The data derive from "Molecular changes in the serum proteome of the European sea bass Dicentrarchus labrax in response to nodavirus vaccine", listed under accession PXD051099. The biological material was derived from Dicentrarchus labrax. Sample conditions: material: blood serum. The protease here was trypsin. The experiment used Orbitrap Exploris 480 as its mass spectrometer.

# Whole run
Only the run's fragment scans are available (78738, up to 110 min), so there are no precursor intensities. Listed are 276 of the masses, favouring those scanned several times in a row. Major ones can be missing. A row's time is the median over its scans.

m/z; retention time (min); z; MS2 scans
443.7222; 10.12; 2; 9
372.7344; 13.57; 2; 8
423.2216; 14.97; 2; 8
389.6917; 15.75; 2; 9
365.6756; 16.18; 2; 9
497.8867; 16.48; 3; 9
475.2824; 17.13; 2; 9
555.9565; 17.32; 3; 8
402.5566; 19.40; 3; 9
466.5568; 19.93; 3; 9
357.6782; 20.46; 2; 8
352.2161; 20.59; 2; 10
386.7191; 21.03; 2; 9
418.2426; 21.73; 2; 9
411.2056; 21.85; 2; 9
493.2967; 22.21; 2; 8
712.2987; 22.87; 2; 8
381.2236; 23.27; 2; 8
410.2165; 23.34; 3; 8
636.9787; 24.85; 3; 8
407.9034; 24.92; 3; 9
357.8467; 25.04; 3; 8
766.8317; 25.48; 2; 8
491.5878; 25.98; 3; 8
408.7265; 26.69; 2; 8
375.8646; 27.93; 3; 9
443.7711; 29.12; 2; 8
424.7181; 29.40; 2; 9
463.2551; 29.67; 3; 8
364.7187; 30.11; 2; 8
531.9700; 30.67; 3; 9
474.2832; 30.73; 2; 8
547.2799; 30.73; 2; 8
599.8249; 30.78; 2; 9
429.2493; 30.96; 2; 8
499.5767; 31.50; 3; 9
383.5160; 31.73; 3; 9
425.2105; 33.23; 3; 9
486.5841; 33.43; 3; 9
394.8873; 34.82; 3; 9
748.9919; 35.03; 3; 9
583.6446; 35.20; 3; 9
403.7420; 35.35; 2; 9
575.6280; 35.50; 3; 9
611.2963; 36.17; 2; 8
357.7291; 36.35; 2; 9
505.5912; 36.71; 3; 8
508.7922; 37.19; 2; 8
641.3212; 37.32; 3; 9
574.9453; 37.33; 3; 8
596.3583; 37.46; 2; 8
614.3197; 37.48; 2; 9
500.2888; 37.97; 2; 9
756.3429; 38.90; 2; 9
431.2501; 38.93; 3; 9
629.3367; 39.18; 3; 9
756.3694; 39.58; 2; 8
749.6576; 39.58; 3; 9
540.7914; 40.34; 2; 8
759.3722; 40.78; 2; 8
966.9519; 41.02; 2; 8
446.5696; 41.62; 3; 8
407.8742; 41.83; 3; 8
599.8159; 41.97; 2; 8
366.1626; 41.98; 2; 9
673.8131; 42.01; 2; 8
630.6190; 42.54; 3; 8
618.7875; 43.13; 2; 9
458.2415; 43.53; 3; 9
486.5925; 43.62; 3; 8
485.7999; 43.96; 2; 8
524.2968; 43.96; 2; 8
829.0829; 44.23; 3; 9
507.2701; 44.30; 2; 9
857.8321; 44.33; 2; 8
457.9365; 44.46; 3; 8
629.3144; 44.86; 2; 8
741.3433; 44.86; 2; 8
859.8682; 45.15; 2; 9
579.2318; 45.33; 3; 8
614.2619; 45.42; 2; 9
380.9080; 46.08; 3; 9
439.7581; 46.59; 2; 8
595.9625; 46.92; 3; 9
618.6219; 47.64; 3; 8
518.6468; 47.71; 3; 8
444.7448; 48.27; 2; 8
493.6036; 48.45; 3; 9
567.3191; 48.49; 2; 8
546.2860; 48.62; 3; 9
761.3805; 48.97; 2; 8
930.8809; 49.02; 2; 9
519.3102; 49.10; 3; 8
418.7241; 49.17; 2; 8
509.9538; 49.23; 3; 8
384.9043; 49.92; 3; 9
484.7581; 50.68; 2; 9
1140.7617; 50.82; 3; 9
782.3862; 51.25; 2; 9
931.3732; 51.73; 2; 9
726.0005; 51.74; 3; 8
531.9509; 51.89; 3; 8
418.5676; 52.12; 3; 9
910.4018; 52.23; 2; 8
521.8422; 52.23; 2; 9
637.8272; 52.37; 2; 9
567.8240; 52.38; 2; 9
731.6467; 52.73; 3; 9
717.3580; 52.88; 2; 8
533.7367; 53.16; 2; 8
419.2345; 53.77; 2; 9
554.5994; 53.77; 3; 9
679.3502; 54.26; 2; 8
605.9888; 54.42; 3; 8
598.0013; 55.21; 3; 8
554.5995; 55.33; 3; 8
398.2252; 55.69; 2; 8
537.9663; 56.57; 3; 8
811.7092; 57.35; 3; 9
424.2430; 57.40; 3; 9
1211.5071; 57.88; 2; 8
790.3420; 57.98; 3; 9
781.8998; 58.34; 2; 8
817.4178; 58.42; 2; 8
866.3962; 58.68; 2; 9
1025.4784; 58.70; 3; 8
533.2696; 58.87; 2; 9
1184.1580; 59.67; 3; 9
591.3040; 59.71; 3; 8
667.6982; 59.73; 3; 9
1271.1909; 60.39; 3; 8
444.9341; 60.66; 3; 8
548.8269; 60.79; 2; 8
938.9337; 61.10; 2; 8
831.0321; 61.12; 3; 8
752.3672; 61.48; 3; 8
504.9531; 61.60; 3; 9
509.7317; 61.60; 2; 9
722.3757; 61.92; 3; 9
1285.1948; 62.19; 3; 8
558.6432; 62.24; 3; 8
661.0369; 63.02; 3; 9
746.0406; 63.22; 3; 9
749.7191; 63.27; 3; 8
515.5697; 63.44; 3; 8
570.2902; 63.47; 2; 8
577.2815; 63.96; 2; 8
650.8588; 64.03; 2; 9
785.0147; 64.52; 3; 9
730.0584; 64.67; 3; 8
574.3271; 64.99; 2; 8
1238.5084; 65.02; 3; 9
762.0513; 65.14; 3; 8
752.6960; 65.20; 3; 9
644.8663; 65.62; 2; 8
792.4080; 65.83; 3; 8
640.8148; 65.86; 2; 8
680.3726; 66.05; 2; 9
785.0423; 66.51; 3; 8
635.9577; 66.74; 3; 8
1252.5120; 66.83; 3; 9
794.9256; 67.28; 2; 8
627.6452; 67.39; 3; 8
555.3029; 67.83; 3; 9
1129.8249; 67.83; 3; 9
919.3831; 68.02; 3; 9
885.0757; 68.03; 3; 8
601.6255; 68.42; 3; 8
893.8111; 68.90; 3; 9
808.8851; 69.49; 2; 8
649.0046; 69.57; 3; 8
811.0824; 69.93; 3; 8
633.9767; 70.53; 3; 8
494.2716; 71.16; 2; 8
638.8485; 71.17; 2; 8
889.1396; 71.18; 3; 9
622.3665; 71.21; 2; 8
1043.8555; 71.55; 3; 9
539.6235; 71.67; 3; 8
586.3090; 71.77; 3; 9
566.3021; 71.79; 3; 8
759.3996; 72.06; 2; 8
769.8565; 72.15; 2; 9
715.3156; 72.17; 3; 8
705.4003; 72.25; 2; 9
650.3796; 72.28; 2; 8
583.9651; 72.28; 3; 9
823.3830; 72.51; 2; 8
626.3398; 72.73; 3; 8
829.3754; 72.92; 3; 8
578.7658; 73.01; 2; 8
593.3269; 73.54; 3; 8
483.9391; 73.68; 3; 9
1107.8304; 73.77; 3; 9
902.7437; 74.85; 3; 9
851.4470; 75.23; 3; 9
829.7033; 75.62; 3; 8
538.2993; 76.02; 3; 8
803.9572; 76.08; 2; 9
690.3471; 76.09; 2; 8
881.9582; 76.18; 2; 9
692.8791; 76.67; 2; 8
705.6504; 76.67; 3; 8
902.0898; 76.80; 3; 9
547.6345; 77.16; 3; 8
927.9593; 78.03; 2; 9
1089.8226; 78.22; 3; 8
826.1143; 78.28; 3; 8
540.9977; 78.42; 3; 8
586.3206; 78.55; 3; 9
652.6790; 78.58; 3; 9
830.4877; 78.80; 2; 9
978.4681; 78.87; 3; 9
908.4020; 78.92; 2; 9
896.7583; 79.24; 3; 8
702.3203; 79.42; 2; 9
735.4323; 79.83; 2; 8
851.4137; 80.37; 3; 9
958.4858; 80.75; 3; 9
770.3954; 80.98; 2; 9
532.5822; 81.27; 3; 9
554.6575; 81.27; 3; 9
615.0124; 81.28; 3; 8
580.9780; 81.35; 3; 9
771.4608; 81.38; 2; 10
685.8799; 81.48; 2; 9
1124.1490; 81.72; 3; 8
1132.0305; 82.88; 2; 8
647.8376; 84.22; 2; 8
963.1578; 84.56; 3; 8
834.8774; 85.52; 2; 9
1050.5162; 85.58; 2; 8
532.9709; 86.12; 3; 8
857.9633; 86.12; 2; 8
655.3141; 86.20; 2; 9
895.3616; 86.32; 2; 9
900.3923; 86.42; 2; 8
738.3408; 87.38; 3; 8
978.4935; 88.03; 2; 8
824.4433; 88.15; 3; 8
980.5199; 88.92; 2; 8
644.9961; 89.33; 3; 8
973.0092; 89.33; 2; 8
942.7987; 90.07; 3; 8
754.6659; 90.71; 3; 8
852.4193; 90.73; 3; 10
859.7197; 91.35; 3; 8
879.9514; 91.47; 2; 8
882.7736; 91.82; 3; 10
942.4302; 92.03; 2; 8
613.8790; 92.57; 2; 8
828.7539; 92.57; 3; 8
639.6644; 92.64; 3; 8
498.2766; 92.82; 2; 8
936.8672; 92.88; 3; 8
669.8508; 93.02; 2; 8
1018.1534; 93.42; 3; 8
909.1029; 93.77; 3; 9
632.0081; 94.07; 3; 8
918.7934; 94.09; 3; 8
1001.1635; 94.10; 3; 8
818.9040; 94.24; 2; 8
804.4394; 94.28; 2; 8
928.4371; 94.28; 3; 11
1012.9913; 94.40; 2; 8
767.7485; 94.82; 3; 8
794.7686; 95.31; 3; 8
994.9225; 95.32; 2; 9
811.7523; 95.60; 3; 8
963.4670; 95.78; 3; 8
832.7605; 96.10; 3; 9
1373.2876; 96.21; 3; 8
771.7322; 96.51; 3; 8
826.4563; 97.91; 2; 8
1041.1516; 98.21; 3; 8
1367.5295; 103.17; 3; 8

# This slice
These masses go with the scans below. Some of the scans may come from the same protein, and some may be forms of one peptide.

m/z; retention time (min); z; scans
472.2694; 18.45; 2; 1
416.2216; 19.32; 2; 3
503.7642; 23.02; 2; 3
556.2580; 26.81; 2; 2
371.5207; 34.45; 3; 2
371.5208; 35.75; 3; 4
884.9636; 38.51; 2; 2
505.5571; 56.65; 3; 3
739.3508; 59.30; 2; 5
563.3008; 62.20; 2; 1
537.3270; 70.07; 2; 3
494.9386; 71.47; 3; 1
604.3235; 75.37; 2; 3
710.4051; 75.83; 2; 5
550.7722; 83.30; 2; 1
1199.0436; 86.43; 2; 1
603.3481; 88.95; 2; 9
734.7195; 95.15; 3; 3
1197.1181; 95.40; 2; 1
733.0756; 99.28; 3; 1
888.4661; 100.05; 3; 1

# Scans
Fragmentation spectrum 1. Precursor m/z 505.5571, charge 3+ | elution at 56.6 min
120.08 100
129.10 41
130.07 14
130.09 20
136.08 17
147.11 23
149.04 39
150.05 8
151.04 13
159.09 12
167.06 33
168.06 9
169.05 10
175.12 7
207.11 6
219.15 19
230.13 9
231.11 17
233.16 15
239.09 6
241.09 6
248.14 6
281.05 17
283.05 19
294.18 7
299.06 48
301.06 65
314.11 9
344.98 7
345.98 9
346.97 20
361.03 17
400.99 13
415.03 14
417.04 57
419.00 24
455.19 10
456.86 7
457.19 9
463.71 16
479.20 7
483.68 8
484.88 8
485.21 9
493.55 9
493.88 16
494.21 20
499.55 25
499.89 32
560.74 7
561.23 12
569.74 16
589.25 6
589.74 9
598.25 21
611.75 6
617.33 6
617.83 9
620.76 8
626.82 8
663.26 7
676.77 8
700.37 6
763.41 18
Call: unknown

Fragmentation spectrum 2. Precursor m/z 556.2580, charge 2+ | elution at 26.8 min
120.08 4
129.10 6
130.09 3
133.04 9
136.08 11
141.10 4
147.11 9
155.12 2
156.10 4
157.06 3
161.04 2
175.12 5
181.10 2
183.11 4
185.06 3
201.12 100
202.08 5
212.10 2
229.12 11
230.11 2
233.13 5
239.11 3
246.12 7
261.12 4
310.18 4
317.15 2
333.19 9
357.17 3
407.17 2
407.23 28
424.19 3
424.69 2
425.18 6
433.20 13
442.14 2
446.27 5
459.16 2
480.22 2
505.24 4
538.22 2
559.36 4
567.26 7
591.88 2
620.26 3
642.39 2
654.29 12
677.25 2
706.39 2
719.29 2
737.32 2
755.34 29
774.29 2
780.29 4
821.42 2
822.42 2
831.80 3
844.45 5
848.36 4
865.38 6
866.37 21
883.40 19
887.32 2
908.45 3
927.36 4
Call: DIQTSC(+57.02)PYK
Posterior probability: 99%
Source protein: LRRCT domain-containing protein (A0A8P4KES8)
Peaks accounted for: 129.10 [y1-H2O], 130.09 [y1-NH3], 133.04 [immonium C(cam)], 136.08 [immonium Y], 147.11 [y1], 201.12 [a2], 212.10 [int(QT-H2O)], 229.12 [b2], 230.11 [int(QT)], 233.13 [int(PY-CO)], 261.12 [int(PY)], 310.18 [y2], 317.15 [int(QTS)], 357.17 [b3], 407.23 [y3], 433.20 [y7-H2O²⁺], 567.26 [y4], 654.29 [y5], 737.32 [y6-H2O], 755.34 [y6], 865.38 [y7-H2O], 866.37 [y7-NH3], 883.40 [y7]

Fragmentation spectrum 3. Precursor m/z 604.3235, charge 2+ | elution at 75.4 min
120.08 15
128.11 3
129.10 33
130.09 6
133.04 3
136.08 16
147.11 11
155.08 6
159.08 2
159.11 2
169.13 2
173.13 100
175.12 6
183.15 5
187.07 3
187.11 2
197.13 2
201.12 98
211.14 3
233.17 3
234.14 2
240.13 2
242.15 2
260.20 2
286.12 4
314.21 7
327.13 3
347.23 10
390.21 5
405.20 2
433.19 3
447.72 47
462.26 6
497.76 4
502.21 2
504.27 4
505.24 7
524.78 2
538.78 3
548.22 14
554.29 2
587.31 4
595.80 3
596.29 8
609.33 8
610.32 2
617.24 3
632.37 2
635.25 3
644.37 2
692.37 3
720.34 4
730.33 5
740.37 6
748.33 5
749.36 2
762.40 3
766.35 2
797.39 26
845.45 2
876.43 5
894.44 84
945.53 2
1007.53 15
Call: TVLPGMFDSLK
Posterior probability: 99%
Source protein: LRRCT domain-containing protein (A0A8P4KES8)
Peaks accounted for: 120.08 [immonium F], 129.10 [y1-H2O], 130.09 [y1-NH3], 147.11 [y1], 155.08 [int(PG)], 173.13 [a2], 183.15 [int(LP-CO)], 201.12 [b2], 211.14 [int(LP)], 260.20 [y2], 314.21 [b3], 347.23 [y3], 433.19 [int(PGMF)], 447.72 [y8²⁺], 462.26 [y4], 504.27 [y9²⁺], 548.22 [int(PGMFD)], 609.33 [y5], 635.25 [int(PGMFDS)], 740.37 [y6], 797.39 [y7], 876.43 [y8-H2O], 894.44 [y8], 1007.53 [y9]

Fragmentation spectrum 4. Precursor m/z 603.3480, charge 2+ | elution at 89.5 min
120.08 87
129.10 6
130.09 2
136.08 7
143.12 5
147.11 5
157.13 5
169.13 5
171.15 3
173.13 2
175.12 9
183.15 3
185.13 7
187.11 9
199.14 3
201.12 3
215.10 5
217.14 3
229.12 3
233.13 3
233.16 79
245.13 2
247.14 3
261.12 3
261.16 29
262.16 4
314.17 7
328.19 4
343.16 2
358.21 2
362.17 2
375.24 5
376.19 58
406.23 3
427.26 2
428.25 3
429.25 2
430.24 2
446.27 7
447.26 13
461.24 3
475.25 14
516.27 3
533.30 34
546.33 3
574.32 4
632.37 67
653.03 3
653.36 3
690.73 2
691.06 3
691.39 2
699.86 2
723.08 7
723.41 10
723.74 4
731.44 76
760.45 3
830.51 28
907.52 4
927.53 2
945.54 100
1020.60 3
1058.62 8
Call: FLDVVVSALSR
Posterior probability: 99%
Source protein: Ba1 globin, like (hbba1, A0A8C4DPK7)
Peaks accounted for: 120.08 [immonium F], 171.15 [int(VV-CO)], 173.13 [int(LS-CO)], 175.12 [y1], 187.11 [int(VS)], 199.14 [int(VV)], 201.12 [int(LS)], 215.10 [int(DV)], 229.12 [int(LD)], 233.16 [a2], 245.13 [y2-NH3], 261.16 [b2], 314.17 [int(DVV)], 328.19 [int(LDV)], 358.21 [y3-NH3], 375.24 [y3], 376.19 [b3], 427.26 [int(LDVV)], 429.25 [y4-NH3], 446.27 [y4], 447.26 [a4], 475.25 [b4], 516.27 [y5-NH3], 533.30 [y5], 546.33 [a5], 574.32 [b5], 632.37 [y6], 731.44 [y7], 830.51 [y8], 927.53 [y9-H2O], 945.54 [y9], 1058.62 [y10]
Looks chimeric with: LALFQILTASK [z=2] - 147.11 [y1], 185.13 [b2], 406.23 [y4], 760.45 [y7], 907.52 [y8], 1020.60 [y9]

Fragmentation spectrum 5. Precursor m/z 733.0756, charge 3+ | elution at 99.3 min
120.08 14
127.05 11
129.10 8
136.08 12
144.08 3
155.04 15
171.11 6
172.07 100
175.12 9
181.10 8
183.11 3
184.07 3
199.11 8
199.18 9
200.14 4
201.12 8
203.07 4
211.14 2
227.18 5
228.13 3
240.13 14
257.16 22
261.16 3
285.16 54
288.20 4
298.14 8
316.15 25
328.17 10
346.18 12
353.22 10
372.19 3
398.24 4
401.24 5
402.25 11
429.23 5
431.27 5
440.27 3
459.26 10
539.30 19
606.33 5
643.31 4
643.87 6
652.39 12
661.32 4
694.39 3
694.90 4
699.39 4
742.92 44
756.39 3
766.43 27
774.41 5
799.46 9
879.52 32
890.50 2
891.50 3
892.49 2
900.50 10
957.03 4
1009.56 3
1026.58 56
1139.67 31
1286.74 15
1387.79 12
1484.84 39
Call: GNIISDLPTFLFLNLHNLR
Posterior probability: 99%
Source protein: LRRCT domain-containing protein (A0A8P4KES8)
Peaks accounted for: 120.08 [immonium F], 144.08 [a2], 155.04 [b2-NH3], 171.11 [int(PT-CO)], 172.07 [b2], 175.12 [y1], 181.10 [int(PT-H2O)], 183.11 [int(IS-H2O)], 199.11 [int(PT)], 199.18 [int(II-CO)], 200.14 [int(NI-CO)], 201.12 [int(IS)], 203.07 [int(SD)], 211.14 [int(LP)], 227.18 [int(II)], 228.13 [int(NI)], 257.16 [a3], 261.16 [int(FL)], 285.16 [b3], 288.20 [y2], 298.14 [int(ISD-H2O)], 316.15 [int(ISD)], 328.17 [int(PTF-H2O)], 346.18 [int(PTF)], 398.24 [b4], 402.25 [y3], 429.23 [int(IISD)], 440.27 [y7²⁺], 459.26 [int(LPTF)], 539.30 [y4], 606.33 [int(PTFLF)], 643.87 [y10²⁺], 652.39 [y5], 694.39 [y11²⁺], 742.92 [y12²⁺], 766.43 [y6], 799.46 [y13²⁺], 879.52 [y7], 891.50 [y15-H2O²⁺], 900.50 [y15²⁺], 957.03 [y16²⁺], 1009.56 [y8-NH3], 1026.58 [y8], 1139.67 [y9], 1286.74 [y10], 1387.79 [y11], 1484.84 [y12]

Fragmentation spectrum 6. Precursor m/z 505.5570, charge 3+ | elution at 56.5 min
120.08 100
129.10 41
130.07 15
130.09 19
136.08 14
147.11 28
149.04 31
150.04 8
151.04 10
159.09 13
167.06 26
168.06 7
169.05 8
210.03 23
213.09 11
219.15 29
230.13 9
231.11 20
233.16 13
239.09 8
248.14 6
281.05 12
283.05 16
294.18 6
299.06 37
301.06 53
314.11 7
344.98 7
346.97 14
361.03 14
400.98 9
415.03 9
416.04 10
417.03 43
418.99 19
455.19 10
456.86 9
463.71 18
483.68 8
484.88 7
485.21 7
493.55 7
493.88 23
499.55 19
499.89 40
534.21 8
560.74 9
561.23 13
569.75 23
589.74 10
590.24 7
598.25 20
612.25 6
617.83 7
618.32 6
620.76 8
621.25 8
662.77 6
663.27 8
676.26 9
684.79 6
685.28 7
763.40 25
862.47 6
Call: no reliable match

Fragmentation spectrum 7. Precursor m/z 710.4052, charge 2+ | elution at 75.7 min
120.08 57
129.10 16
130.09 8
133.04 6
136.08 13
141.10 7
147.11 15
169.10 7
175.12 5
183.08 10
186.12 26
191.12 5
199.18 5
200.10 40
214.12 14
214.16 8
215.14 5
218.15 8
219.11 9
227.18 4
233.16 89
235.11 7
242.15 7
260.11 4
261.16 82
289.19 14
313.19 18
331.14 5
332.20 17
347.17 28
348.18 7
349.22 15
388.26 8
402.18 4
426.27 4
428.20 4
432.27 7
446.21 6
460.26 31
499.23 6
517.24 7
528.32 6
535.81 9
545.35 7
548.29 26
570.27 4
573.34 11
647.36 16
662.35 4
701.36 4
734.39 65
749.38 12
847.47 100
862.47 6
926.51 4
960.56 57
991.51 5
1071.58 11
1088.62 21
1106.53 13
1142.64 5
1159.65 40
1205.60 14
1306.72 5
Call: IFAQIISVC(+57.02)VAAK
Posterior probability: 99%
Source protein: Ba1 globin, like (hbba1, A0A8C4DPK7)
Peaks accounted for: 120.08 [immonium F], 129.10 [y1-H2O], 130.09 [y1-NH3], 133.04 [immonium C(cam)], 147.11 [y1], 191.12 [int(FA-CO)], 199.18 [int(II-CO)], 200.10 [int(AQ)], 214.16 [int(QI-CO)], 218.15 [y2], 219.11 [int(FA)], 227.18 [int(II)], 233.16 [a2], 242.15 [int(QI)], 260.11 [int(VC(+57.02))], 261.16 [b2], 289.19 [y3], 331.14 [int(C(+57.02)VA)], 332.20 [b3], 347.17 [int(FAQ)], 388.26 [y4], 402.18 [int(C(+57.02)VAA)], 426.27 [int(AQII)], 446.21 [int(SVC(+57.02)V)], 460.26 [b4], 535.81 [y10-H2O²⁺], 545.35 [a5], 548.29 [y5], 573.34 [b5], 647.36 [y6], 734.39 [y7], 847.47 [y8], 960.56 [y9], 1071.58 [y10-NH3], 1088.62 [y10], 1159.65 [y11], 1306.72 [y12]
Looks chimeric with: NVVDEISALSSER [z=2] - 175.12 [y1], 214.12 [b2], 313.19 [b3], 662.35 [y6], 749.38 [y7], 991.51 [y9], 1106.53 [y10], 1205.60 [y11]

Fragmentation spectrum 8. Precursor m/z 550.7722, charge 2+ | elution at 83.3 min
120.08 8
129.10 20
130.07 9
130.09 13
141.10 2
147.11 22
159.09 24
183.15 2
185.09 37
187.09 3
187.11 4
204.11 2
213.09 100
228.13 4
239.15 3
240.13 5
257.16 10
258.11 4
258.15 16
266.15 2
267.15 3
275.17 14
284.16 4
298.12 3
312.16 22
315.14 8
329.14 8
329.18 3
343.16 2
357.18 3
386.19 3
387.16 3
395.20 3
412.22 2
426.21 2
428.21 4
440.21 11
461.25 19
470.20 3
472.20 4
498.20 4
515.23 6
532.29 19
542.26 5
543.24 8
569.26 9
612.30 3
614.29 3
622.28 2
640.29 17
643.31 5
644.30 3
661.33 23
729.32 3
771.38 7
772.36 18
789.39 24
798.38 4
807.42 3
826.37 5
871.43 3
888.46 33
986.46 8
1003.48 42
Call: PDVQEAWQK
Posterior probability: 99%
Source protein: Ba1 globin, like (hbba1, A0A8C4DPK7)
Peaks accounted for: 129.10 [y1-H2O], 130.09 [y1-NH3], 147.11 [y1], 159.09 [immonium W], 185.09 [a2], 213.09 [b2], 228.13 [int(VQ)], 257.16 [y2-H2O], 258.15 [y2-NH3], 275.17 [y2], 284.16 [a3], 312.16 [b3], 315.14 [int(WQ)], 329.14 [int(QEA)], 343.16 [int(DVQ)], 357.18 [int(VQE)], 387.16 [int(EAW)], 395.20 [y6²⁺], 412.22 [a4], 428.21 [int(VQEA)], 440.21 [b4], 461.25 [y3], 472.20 [int(DVQE)], 515.23 [int(QEAW)], 532.29 [y4], 542.26 [prec-NH3²⁺], 569.26 [b5], 612.30 [a6], 622.28 [b6-H2O], 640.29 [b6], 643.31 [y5-H2O], 644.30 [y5-NH3], 661.33 [y5], 771.38 [y6-H2O], 772.36 [y6-NH3], 789.39 [y6], 798.38 [a7], 826.37 [b7], 871.43 [y7-NH3], 888.46 [y7], 986.46 [y8-NH3], 1003.48 [y8]

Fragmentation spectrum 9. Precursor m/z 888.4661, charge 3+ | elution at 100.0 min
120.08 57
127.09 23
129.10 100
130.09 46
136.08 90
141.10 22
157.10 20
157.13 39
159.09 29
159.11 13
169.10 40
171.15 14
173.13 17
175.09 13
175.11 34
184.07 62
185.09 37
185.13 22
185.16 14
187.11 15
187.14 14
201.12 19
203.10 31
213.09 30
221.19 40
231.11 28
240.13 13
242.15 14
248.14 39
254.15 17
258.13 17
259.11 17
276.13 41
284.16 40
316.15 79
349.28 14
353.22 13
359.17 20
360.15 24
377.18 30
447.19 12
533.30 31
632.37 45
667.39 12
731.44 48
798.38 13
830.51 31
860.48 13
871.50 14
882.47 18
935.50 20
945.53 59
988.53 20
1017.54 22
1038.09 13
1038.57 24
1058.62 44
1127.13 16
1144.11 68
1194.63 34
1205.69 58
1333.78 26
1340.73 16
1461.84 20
Relative to scan 4, the neutral mass is about 1457.70 Da heavier. Recurring here: scan 4's y5, y6, y7, y8, y9 and y10.
Call: QFTPDVQEAWQKFLDVVVSALSR
Posterior probability: 99%
Source protein: Ba1 globin, like (hbba1, A0A8C4DPK7)
Peaks accounted for: 120.08 [immonium F], 157.13 [int(AL-CO)], 159.09 [immonium W], 159.11 [int(VS-CO)], 169.10 [int(VS-H2O)], 173.13 [int(LS-CO)], 185.09 [int(PD-CO)], 185.13 [int(AL)], 187.11 [int(VS)], 201.12 [int(LS)], 213.09 [int(PD)], 248.14 [a2], 258.13 [b2-H2O], 259.11 [b2-NH3], 276.13 [b2], 359.17 [b3-H2O], 360.15 [b3-NH3], 377.18 [b3], 533.30 [y5], 632.37 [y6], 667.39 [y12²⁺], 731.44 [y7], 798.38 [b7-H2O], 830.51 [y8], 882.47 [prec-H2O³⁺], 945.53 [y9], 988.53 [y17²⁺], 1058.62 [y10], 1144.11 [y20²⁺], 1194.63 [y21²⁺], 1205.69 [y11], 1333.78 [y12], 1461.84 [y13]

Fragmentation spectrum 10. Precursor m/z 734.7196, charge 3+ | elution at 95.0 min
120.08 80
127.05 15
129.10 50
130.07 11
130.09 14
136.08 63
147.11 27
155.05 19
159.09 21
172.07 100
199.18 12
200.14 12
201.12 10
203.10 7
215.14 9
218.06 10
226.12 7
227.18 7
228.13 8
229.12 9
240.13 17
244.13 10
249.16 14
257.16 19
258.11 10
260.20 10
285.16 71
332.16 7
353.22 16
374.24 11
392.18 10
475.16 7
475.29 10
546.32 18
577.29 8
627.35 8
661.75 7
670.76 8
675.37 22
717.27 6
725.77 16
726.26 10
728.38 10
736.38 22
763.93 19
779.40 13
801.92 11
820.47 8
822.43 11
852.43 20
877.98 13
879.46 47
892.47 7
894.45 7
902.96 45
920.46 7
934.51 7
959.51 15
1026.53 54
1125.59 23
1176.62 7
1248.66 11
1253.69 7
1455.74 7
Call: GNLLTTFSDKVFGFEATNLK
Posterior probability: 99%
Source protein: LRRCT domain-containing protein (A0A8P4KES8)
Peaks accounted for: 120.08 [immonium F], 129.10 [y1-H2O], 130.09 [y1-NH3], 147.11 [y1], 155.05 [b2-NH3], 172.07 [b2], 199.18 [int(LL-CO)], 200.14 [int(NL-CO)], 203.10 [int(TT)], 215.14 [int(LT)], 227.18 [int(LL)], 228.13 [int(NL)], 244.13 [int(DK)], 257.16 [a3], 260.20 [y2], 285.16 [b3], 374.24 [y3], 475.29 [y4], 546.32 [y5], 627.35 [y11²⁺], 675.37 [y6], 728.38 [y13²⁺], 801.92 [y14²⁺], 822.43 [y7], 852.43 [y15²⁺], 879.46 [y8], 894.45 [y16-NH3²⁺], 902.96 [y16²⁺], 959.51 [y17²⁺], 1026.53 [y9], 1125.59 [y10], 1176.62 [b11], 1253.69 [y11], 1455.74 [y13]

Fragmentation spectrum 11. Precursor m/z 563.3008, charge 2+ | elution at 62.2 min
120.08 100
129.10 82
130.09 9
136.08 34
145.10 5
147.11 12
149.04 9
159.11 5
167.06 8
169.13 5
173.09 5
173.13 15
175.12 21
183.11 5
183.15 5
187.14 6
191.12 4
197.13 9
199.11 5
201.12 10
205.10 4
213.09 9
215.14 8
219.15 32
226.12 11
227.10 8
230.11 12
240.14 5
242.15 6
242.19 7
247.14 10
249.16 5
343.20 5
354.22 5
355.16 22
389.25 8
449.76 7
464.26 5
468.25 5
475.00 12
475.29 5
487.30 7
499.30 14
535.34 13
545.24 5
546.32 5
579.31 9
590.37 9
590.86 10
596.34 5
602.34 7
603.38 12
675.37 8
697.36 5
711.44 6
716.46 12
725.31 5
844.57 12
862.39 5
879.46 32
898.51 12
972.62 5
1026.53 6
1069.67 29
Relative to scan 10, the neutral mass is about 1076.55 Da lighter. Recurring here: that scan's y1, y4, y5, y6, y8 and y9.
Call: VFGFEATNLK
Posterior probability: 99%
Source protein: LRRCT domain-containing protein (A0A8P4KES8)
Peaks accounted for: 120.08 [immonium F], 129.10 [y1-H2O], 130.09 [y1-NH3], 147.11 [y1], 219.15 [a2], 242.19 [y2-H2O], 247.14 [b2], 475.29 [y4], 546.32 [y5], 675.37 [y6], 879.46 [y8], 1026.53 [y9]

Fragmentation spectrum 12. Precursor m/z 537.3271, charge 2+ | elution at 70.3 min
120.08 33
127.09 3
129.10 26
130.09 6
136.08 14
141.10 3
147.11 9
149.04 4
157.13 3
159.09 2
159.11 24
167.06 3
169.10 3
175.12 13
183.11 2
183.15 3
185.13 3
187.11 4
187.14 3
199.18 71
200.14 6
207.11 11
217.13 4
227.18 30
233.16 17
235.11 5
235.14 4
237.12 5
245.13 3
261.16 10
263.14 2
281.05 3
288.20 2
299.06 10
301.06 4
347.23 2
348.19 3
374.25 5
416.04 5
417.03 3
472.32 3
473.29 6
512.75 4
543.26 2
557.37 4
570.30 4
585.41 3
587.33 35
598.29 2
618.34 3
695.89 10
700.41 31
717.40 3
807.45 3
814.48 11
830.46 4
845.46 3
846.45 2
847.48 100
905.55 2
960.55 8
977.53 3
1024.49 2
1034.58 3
Call: LIFLNNALR
Posterior probability: 99%
Source protein: LRRCT domain-containing protein (A0A8P4KES8)
Peaks accounted for: 120.08 [immonium F], 157.13 [int(AL-CO)], 175.12 [y1], 185.13 [int(AL)], 199.18 [a2], 227.18 [b2], 233.16 [int(IF-CO)], 261.16 [int(IF)], 288.20 [y2], 374.25 [b3], 473.29 [y4], 570.30 [y5-NH3], 587.33 [y5], 700.41 [y6], 830.46 [y7-NH3], 847.48 [y7]

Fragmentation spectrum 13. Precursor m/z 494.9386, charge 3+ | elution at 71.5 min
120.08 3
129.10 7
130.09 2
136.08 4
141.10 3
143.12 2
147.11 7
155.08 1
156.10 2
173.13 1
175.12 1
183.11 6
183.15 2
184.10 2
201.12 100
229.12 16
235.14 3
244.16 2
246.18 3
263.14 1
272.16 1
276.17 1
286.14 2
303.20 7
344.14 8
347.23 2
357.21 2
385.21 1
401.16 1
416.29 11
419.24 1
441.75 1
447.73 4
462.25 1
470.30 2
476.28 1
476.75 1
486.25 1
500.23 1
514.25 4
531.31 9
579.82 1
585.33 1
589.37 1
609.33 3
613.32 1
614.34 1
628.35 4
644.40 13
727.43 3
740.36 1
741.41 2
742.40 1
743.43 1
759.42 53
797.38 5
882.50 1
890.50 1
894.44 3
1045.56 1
Compared with scan 3, this peptide measures about 275.16 Da heavier. Recurring here: scan 3's y1, y3, y4, y5, y6, y7, y8 and y8²⁺. Moved by the same mass: scan 3's b2 to 476.28 (b4 here), b3 to 589.37 (b5 here).
Call: FKTVLPGMFDSLK
Posterior probability: 90%
Source protein: LRRCT domain-containing protein (A0A8P4KES8)
Peaks accounted for: 120.08 [immonium F], 129.10 [y1-H2O], 130.09 [y1-NH3], 147.11 [y1], 276.17 [b2], 347.23 [y3], 447.73 [y8²⁺], 462.25 [y4], 476.28 [b4], 589.37 [b5], 609.33 [y5], 740.36 [y6], 797.38 [y7], 894.44 [y8]
Looks chimeric with: DLDLDLGVK [z=2] - 229.12 [b2], 246.18 [y2], 303.20 [y3], 344.14 [b3], 416.29 [y4], 531.31 [y5], 644.40 [y6], 759.42 [y7]

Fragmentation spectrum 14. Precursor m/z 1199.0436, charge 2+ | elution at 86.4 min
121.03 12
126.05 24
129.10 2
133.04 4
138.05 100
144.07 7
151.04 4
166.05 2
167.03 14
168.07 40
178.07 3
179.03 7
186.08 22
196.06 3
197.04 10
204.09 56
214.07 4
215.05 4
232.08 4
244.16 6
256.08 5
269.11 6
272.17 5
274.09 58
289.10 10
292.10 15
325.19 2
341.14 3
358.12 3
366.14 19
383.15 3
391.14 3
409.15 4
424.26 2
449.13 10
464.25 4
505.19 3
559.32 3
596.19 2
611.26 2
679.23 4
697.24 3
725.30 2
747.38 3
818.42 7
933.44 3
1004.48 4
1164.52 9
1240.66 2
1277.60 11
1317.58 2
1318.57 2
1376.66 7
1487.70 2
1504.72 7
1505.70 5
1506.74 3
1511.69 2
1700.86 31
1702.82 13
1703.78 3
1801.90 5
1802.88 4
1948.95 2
Call: C(+57.02)QC(+57.02)FTPVQVLC(+57.02)ADAGMSSLPR
Posterior probability: 99%
Source protein: LRRCT domain-containing protein (A0A8P4KES8)
Peaks accounted for: 133.04 [a1], 272.17 [y2], 289.10 [b2], 325.19 [int(PVQ)], 391.14 [int(C(+57.02)FT-H2O)], 409.15 [int(C(+57.02)FT)], 449.13 [b3], 559.32 [y5], 596.19 [b4], 679.23 [b5-H2O], 697.24 [b5], 747.38 [y7], 818.42 [y8], 933.44 [y9], 1004.48 [y10], 1164.52 [y11], 1277.60 [y12], 1376.66 [y13], 1487.70 [y14-NH3], 1504.72 [y14], 1700.86 [y16], 1801.90 [y17], 1948.95 [y18]

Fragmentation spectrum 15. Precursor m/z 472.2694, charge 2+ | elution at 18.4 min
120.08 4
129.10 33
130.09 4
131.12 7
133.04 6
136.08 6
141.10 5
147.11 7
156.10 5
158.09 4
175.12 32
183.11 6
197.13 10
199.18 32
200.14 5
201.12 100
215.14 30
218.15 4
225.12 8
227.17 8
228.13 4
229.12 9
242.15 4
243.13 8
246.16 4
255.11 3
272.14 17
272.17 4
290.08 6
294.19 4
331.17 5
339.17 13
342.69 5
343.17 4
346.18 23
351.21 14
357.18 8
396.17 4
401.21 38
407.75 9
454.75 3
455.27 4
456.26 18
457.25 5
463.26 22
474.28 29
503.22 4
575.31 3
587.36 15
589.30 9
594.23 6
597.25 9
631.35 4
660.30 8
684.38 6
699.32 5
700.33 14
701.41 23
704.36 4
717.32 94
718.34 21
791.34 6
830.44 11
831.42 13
Call: ELNLKGNR
Posterior probability: 99%
Source protein: LRRCT domain-containing protein (A0A8P4KES8)
Peaks accounted for: 158.09 [y1-NH3], 175.12 [y1], 215.14 [a2], 225.12 [b2-H2O], 243.13 [b2], 272.14 [y2-NH3], 294.19 [y5²⁺], 339.17 [b3-H2O], 342.69 [y6-NH3²⁺], 346.18 [y3], 351.21 [y6²⁺], 357.18 [b3], 407.75 [y7²⁺], 457.25 [y4-NH3], 463.26 [prec-H2O²⁺], 474.28 [y4], 587.36 [y5], 684.38 [y6-NH3], 701.41 [y6]

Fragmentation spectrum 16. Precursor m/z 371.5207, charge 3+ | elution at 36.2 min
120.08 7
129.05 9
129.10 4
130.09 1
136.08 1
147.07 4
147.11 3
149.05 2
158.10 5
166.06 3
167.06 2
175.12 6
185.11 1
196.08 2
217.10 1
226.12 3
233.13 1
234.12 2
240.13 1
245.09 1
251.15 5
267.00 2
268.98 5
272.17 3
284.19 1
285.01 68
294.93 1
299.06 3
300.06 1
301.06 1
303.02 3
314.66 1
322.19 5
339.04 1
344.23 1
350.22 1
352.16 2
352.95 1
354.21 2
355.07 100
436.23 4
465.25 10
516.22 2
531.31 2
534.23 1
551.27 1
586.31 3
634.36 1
Call: IHVDPDNFR
Posterior probability: 45%
Alternative assignments: LHVDPDNFR (confidence 45%)
Mass alone cannot separate the I and L versions.
Source protein: Ba1 globin, like (hbba1, A0A8C4DPK7)
Peaks accounted for under the best match: 120.08 [immonium F], 175.12 [y1], 233.13 [b4²⁺], 251.15 [b2], 322.19 [y2], 350.22 [b3], 436.23 [y3], 465.25 [b4], 534.23 [y4-NH3]

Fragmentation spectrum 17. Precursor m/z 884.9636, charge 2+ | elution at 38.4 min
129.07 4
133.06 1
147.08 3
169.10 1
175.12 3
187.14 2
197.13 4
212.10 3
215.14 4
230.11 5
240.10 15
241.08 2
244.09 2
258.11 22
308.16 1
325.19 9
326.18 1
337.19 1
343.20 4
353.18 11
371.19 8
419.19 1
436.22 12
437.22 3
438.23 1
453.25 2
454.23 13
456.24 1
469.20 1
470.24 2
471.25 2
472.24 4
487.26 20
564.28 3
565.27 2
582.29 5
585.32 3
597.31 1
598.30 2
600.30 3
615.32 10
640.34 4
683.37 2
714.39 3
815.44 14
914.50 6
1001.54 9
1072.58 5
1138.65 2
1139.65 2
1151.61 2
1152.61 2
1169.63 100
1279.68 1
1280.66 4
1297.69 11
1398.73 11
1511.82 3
Call: EQLTQPASVTVQPSQR
Posterior probability: 75%
Alternative assignments: none of these (confidence 25%)
Peaks accounted for: 169.10 [int(PA)], 175.12 [y1], 187.14 [int(LT-CO)], 197.13 [int(LT-H2O)], 215.14 [int(LT)], 230.11 [a2], 240.10 [b2-H2O], 258.11 [b2], 325.19 [int(VQP)], 343.20 [a3], 353.18 [b3-H2O], 371.19 [b3], 454.23 [b4-H2O], 456.24 [int(PASVT)], 470.24 [y4-NH3], 471.25 [int(QLTQ)], 472.24 [b4], 487.26 [y4], 582.29 [b5-H2O], 585.32 [y11²⁺], 597.31 [y5-H2O], 598.30 [y5-NH3], 600.30 [b5], 615.32 [y5], 640.34 [y12-H2O²⁺], 714.39 [y6], 815.44 [y7], 914.50 [y8], 1001.54 [y9], 1072.58 [y10], 1151.61 [y11-H2O], 1152.61 [y11-H2O isotope], 1169.63 [y11], 1279.68 [y12-H2O], 1280.66 [y12-NH3], 1297.69 [y12], 1398.73 [y13], 1511.82 [y14]

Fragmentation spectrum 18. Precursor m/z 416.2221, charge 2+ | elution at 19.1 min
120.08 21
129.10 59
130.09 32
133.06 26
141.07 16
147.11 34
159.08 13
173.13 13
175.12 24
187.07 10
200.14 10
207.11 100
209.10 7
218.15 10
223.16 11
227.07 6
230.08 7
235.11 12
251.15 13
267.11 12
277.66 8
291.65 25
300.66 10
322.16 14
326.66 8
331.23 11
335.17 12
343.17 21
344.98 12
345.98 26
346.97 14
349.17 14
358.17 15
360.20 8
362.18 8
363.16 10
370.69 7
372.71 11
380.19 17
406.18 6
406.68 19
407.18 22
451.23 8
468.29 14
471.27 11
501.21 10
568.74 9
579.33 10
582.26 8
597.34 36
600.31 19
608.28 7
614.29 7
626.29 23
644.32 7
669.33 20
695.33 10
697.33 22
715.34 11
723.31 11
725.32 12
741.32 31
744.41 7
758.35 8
Call: SFEHLAK
Posterior probability: 99%
Source protein: LRRCT domain-containing protein (A0A8P4KES8)
Peaks accounted for: 120.08 [immonium F], 129.10 [y1-H2O], 130.09 [y1-NH3], 147.11 [y1], 200.14 [y2-H2O], 207.11 [a2], 218.15 [y2], 235.11 [b2], 331.23 [y3], 343.17 [b6²⁺], 372.71 [y6²⁺], 380.19 [int(EHL)], 451.23 [int(EHLA)], 468.29 [y4], 501.21 [b4], 579.33 [y5-H2O], 597.34 [y5], 614.29 [b5], 744.41 [y6]

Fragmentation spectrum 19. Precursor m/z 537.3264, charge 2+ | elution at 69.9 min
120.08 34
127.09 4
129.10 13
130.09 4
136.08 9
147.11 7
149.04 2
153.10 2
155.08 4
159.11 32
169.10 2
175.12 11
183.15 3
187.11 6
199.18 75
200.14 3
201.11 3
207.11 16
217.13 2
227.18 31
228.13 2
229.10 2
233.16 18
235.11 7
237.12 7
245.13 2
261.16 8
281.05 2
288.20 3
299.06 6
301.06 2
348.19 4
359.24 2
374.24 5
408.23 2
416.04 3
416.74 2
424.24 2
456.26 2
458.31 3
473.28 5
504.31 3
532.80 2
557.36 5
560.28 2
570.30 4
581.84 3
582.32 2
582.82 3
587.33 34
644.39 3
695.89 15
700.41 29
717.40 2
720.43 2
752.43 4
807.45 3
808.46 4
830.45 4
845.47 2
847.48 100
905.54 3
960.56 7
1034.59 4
The same precursor as scan 12 and at about the same time. Recurring here: that scan's b2, b3, y1, y2, y4, y5, y6 and y7.
Call: LIFLNNALR
Posterior probability: 99%
Source protein: LRRCT domain-containing protein (A0A8P4KES8)
Peaks accounted for: 120.08 [immonium F], 175.12 [y1], 199.18 [a2], 200.14 [int(LN-CO)], 227.18 [b2], 228.13 [int(LN)], 233.16 [int(IF-CO)], 261.16 [int(IF)], 288.20 [y2], 359.24 [y3], 374.24 [b3], 424.24 [y7²⁺], 456.26 [y4-NH3], 473.28 [y4], 570.30 [y5-NH3], 587.33 [y5], 700.41 [y6], 830.45 [y7-NH3], 847.48 [y7], 960.56 [y8]

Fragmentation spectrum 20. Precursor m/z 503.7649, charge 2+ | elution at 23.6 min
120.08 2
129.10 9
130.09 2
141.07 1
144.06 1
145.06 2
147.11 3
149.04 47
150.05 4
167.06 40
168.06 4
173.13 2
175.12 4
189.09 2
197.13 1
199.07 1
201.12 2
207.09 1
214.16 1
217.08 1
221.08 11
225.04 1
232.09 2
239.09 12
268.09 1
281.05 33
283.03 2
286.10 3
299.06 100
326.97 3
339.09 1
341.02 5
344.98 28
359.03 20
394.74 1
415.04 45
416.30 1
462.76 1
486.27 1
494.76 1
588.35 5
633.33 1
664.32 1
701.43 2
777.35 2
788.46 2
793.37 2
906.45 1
Call: QLETLQM(+15.99)K
Posterior probability: 60%
Alternative assignments: none of these (confidence 40%)
Source protein: LRRCT domain-containing protein (A0A8P4KES8), if the peptide is right
Peaks accounted for: 129.10 [y1-H2O], 130.09 [y1-NH3], 147.11 [y1], 214.16 [a2], 494.76 [prec-H2O²⁺]
Looks chimeric with: DTSLGDIKR [z=2] - 175.12 [y1], 217.08 [b2], 416.30 [y3], 588.35 [y5], 701.43 [y6], 788.46 [y7]

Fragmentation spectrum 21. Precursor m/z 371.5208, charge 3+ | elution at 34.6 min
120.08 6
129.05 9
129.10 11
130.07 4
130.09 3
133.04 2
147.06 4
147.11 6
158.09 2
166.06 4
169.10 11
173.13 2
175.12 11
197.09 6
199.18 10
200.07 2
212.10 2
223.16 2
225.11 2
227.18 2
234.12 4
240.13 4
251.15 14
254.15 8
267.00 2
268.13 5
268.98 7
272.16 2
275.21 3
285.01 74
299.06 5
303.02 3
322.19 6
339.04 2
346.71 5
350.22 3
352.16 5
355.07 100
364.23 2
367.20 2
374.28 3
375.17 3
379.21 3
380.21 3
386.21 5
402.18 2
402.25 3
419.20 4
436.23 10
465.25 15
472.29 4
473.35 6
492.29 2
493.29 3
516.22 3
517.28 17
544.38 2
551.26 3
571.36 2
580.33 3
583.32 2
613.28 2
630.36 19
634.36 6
Call: IHVDPDNFR
Posterior probability: 50%
Alternative assignments: LHVDPDNFR (confidence 50%)
Mass alone cannot separate the I and L versions.
Source protein: Ba1 globin, like (hbba1, A0A8C4DPK7)
Peaks accounted for under the best match: 120.08 [immonium F], 158.09 [y1-NH3], 175.12 [y1], 223.16 [a2], 251.15 [b2], 322.19 [y2], 350.22 [b3], 436.23 [y3], 465.25 [b4], 551.26 [y4]

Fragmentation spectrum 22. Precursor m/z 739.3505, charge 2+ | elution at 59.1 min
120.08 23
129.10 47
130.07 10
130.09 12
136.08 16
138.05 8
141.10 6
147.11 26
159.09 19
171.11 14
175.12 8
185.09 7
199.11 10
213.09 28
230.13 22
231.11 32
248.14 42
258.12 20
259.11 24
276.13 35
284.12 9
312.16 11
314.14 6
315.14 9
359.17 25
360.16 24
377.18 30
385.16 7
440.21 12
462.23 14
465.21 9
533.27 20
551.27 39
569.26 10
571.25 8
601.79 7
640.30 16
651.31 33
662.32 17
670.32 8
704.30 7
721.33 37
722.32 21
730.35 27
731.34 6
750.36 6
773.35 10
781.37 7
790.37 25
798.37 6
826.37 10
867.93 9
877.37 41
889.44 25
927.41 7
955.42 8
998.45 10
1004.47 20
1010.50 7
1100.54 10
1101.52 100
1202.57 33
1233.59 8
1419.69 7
Against scan 9, this peptide measures about 1185.69 Da lighter. The peaks in common include that scan's b3. Shifted by that mass, divided by the ion's charge: that scan's y20²⁺ to 551.27 (y9²⁺ here), y21²⁺ to 601.79 (y10²⁺ here).
Call: QFTPDVQEAWQ(+0.98)K
Posterior probability: 98%
Source protein: Ba1 globin, like (hbba1, A0A8C4DPK7)
Peaks accounted for: 120.08 [immonium F], 129.10 [y1-H2O], 130.09 [y1-NH3], 147.11 [y1], 159.09 [immonium W], 171.11 [int(TP-CO)], 185.09 [int(PD-CO)], 199.11 [int(TP)], 213.09 [int(PD)], 248.14 [a2], 259.11 [b2-NH3], 312.16 [int(PDV)], 314.14 [int(TPD)], 359.17 [b3-H2O], 360.16 [b3-NH3], 377.18 [b3], 440.21 [int(PDVQ)], 462.23 [y3], 533.27 [y4], 551.27 [y9²⁺], 569.26 [int(PDVQE)], 571.25 [b5-H2O], 601.79 [y10²⁺], 640.30 [int(PDVQEA)], 662.32 [y5], 670.32 [b6-H2O], 730.35 [prec-H2O²⁺], 773.35 [y6-NH3], 790.37 [y6], 889.44 [y7], 927.41 [b8-H2O], 998.45 [b9-H2O], 1004.47 [y8], 1101.52 [y9], 1202.57 [y10]

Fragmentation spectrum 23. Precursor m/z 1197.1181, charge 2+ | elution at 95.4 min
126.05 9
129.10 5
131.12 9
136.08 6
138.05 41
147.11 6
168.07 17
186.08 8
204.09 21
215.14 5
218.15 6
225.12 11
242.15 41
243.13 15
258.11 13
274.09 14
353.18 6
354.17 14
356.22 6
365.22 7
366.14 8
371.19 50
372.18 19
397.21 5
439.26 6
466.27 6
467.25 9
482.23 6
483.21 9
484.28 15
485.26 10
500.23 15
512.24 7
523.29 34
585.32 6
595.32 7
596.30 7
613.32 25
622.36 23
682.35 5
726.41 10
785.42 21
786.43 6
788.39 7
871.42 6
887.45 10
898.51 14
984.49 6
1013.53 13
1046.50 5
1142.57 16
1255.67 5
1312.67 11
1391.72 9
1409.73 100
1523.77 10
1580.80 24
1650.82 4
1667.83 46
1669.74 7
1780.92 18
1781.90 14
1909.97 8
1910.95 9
Call: LQELEISGNPGLEDLYVGTFAK
Posterior probability: 99%
Source protein: LRRCT domain-containing protein (A0A8P4KES8)
Peaks accounted for: 129.10 [y1-H2O], 136.08 [immonium Y], 147.11 [y1], 215.14 [int(EL-CO)], 218.15 [y2], 225.12 [b2-NH3], 242.15 [b2], 243.13 [int(EL)], 258.11 [int(QE)], 353.18 [b3-H2O], 354.17 [b3-NH3], 356.22 [int(LEI)], 365.22 [y3], 371.19 [b3], 372.18 [int(ELE)], 397.21 [int(PGLE)], 466.27 [y4], 467.25 [b4-NH3], 484.28 [b4], 485.26 [int(ELEI)], 500.23 [int(QELE)], 512.24 [int(PGLED)], 523.29 [y5], 585.32 [a5], 595.32 [b5-H2O], 596.30 [b5-NH3], 613.32 [b5], 622.36 [y6], 726.41 [b6], 785.42 [y7], 898.51 [y8], 984.49 [b9], 1013.53 [y9], 1142.57 [y10], 1255.67 [y11], 1312.67 [y12], 1391.72 [y13-H2O], 1409.73 [y13], 1523.77 [y14], 1580.80 [y15], 1650.82 [y16-NH3], 1667.83 [y16], 1780.92 [y17], 1909.97 [y18], 1910.95 [b18-NH3]

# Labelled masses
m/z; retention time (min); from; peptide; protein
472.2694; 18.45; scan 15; ELNLKGNR; LRRCT domain-containing protein (A0A8P4KES8)
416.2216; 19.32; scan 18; SFEHLAK; LRRCT domain-containing protein (A0A8P4KES8)
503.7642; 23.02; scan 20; QLETLQM(+15.99)K (uncertain); LRRCT domain-containing protein (A0A8P4KES8), if the peptide is right
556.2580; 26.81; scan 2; DIQTSC(+57.02)PYK; LRRCT domain-containing protein (A0A8P4KES8)
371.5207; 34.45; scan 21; IHVDPDNFR (I or L uncertain); hbba1
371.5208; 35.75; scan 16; IHVDPDNFR (I or L uncertain); hbba1
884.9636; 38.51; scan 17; EQLTQPASVTVQPSQR (uncertain); -
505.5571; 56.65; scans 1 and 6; unassigned; -
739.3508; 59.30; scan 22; QFTPDVQEAWQ(+0.98)K; hbba1
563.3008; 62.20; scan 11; VFGFEATNLK; LRRCT domain-containing protein (A0A8P4KES8)
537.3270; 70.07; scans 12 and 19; LIFLNNALR; LRRCT domain-containing protein (A0A8P4KES8)
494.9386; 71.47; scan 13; FKTVLPGMFDSLK; LRRCT domain-containing protein (A0A8P4KES8)
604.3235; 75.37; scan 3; TVLPGMFDSLK; LRRCT domain-containing protein (A0A8P4KES8)
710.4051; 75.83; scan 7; IFAQIISVC(+57.02)VAAK; hbba1
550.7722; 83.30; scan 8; PDVQEAWQK; hbba1
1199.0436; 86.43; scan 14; C(+57.02)QC(+57.02)FTPVQVLC(+57.02)ADAGMSSLPR; LRRCT domain-containing protein (A0A8P4KES8)
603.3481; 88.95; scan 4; FLDVVVSALSR; hbba1
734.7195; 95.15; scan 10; GNLLTTFSDKVFGFEATNLK; LRRCT domain-containing protein (A0A8P4KES8)
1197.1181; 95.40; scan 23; LQELEISGNPGLEDLYVGTFAK; LRRCT domain-containing protein (A0A8P4KES8)
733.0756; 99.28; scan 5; GNIISDLPTFLFLNLHNLR; LRRCT domain-containing protein (A0A8P4KES8)
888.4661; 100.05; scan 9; QFTPDVQEAWQKFLDVVVSALSR; hbba1

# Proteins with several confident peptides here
- Scans 2, 3, 5, 10, 11, 12, 13, 14, 15, 18, 19 and 23: 11 peptides of LRRCT domain-containing protein (A0A8P4KES8). These scans cover residues 22-51, 84-92, 98-126, 140-152, 161-179 and 231-258 of its 494 residues. Scan 20 may belong here too.
- Scans 4, 7, 8, 9, 16, 21 and 22: 6 peptides of Ba1 globin, like (hbba1, A0A8C4DPK7). These scans cover residues 97-105, 134-146 and 150-172 of its 175 residues.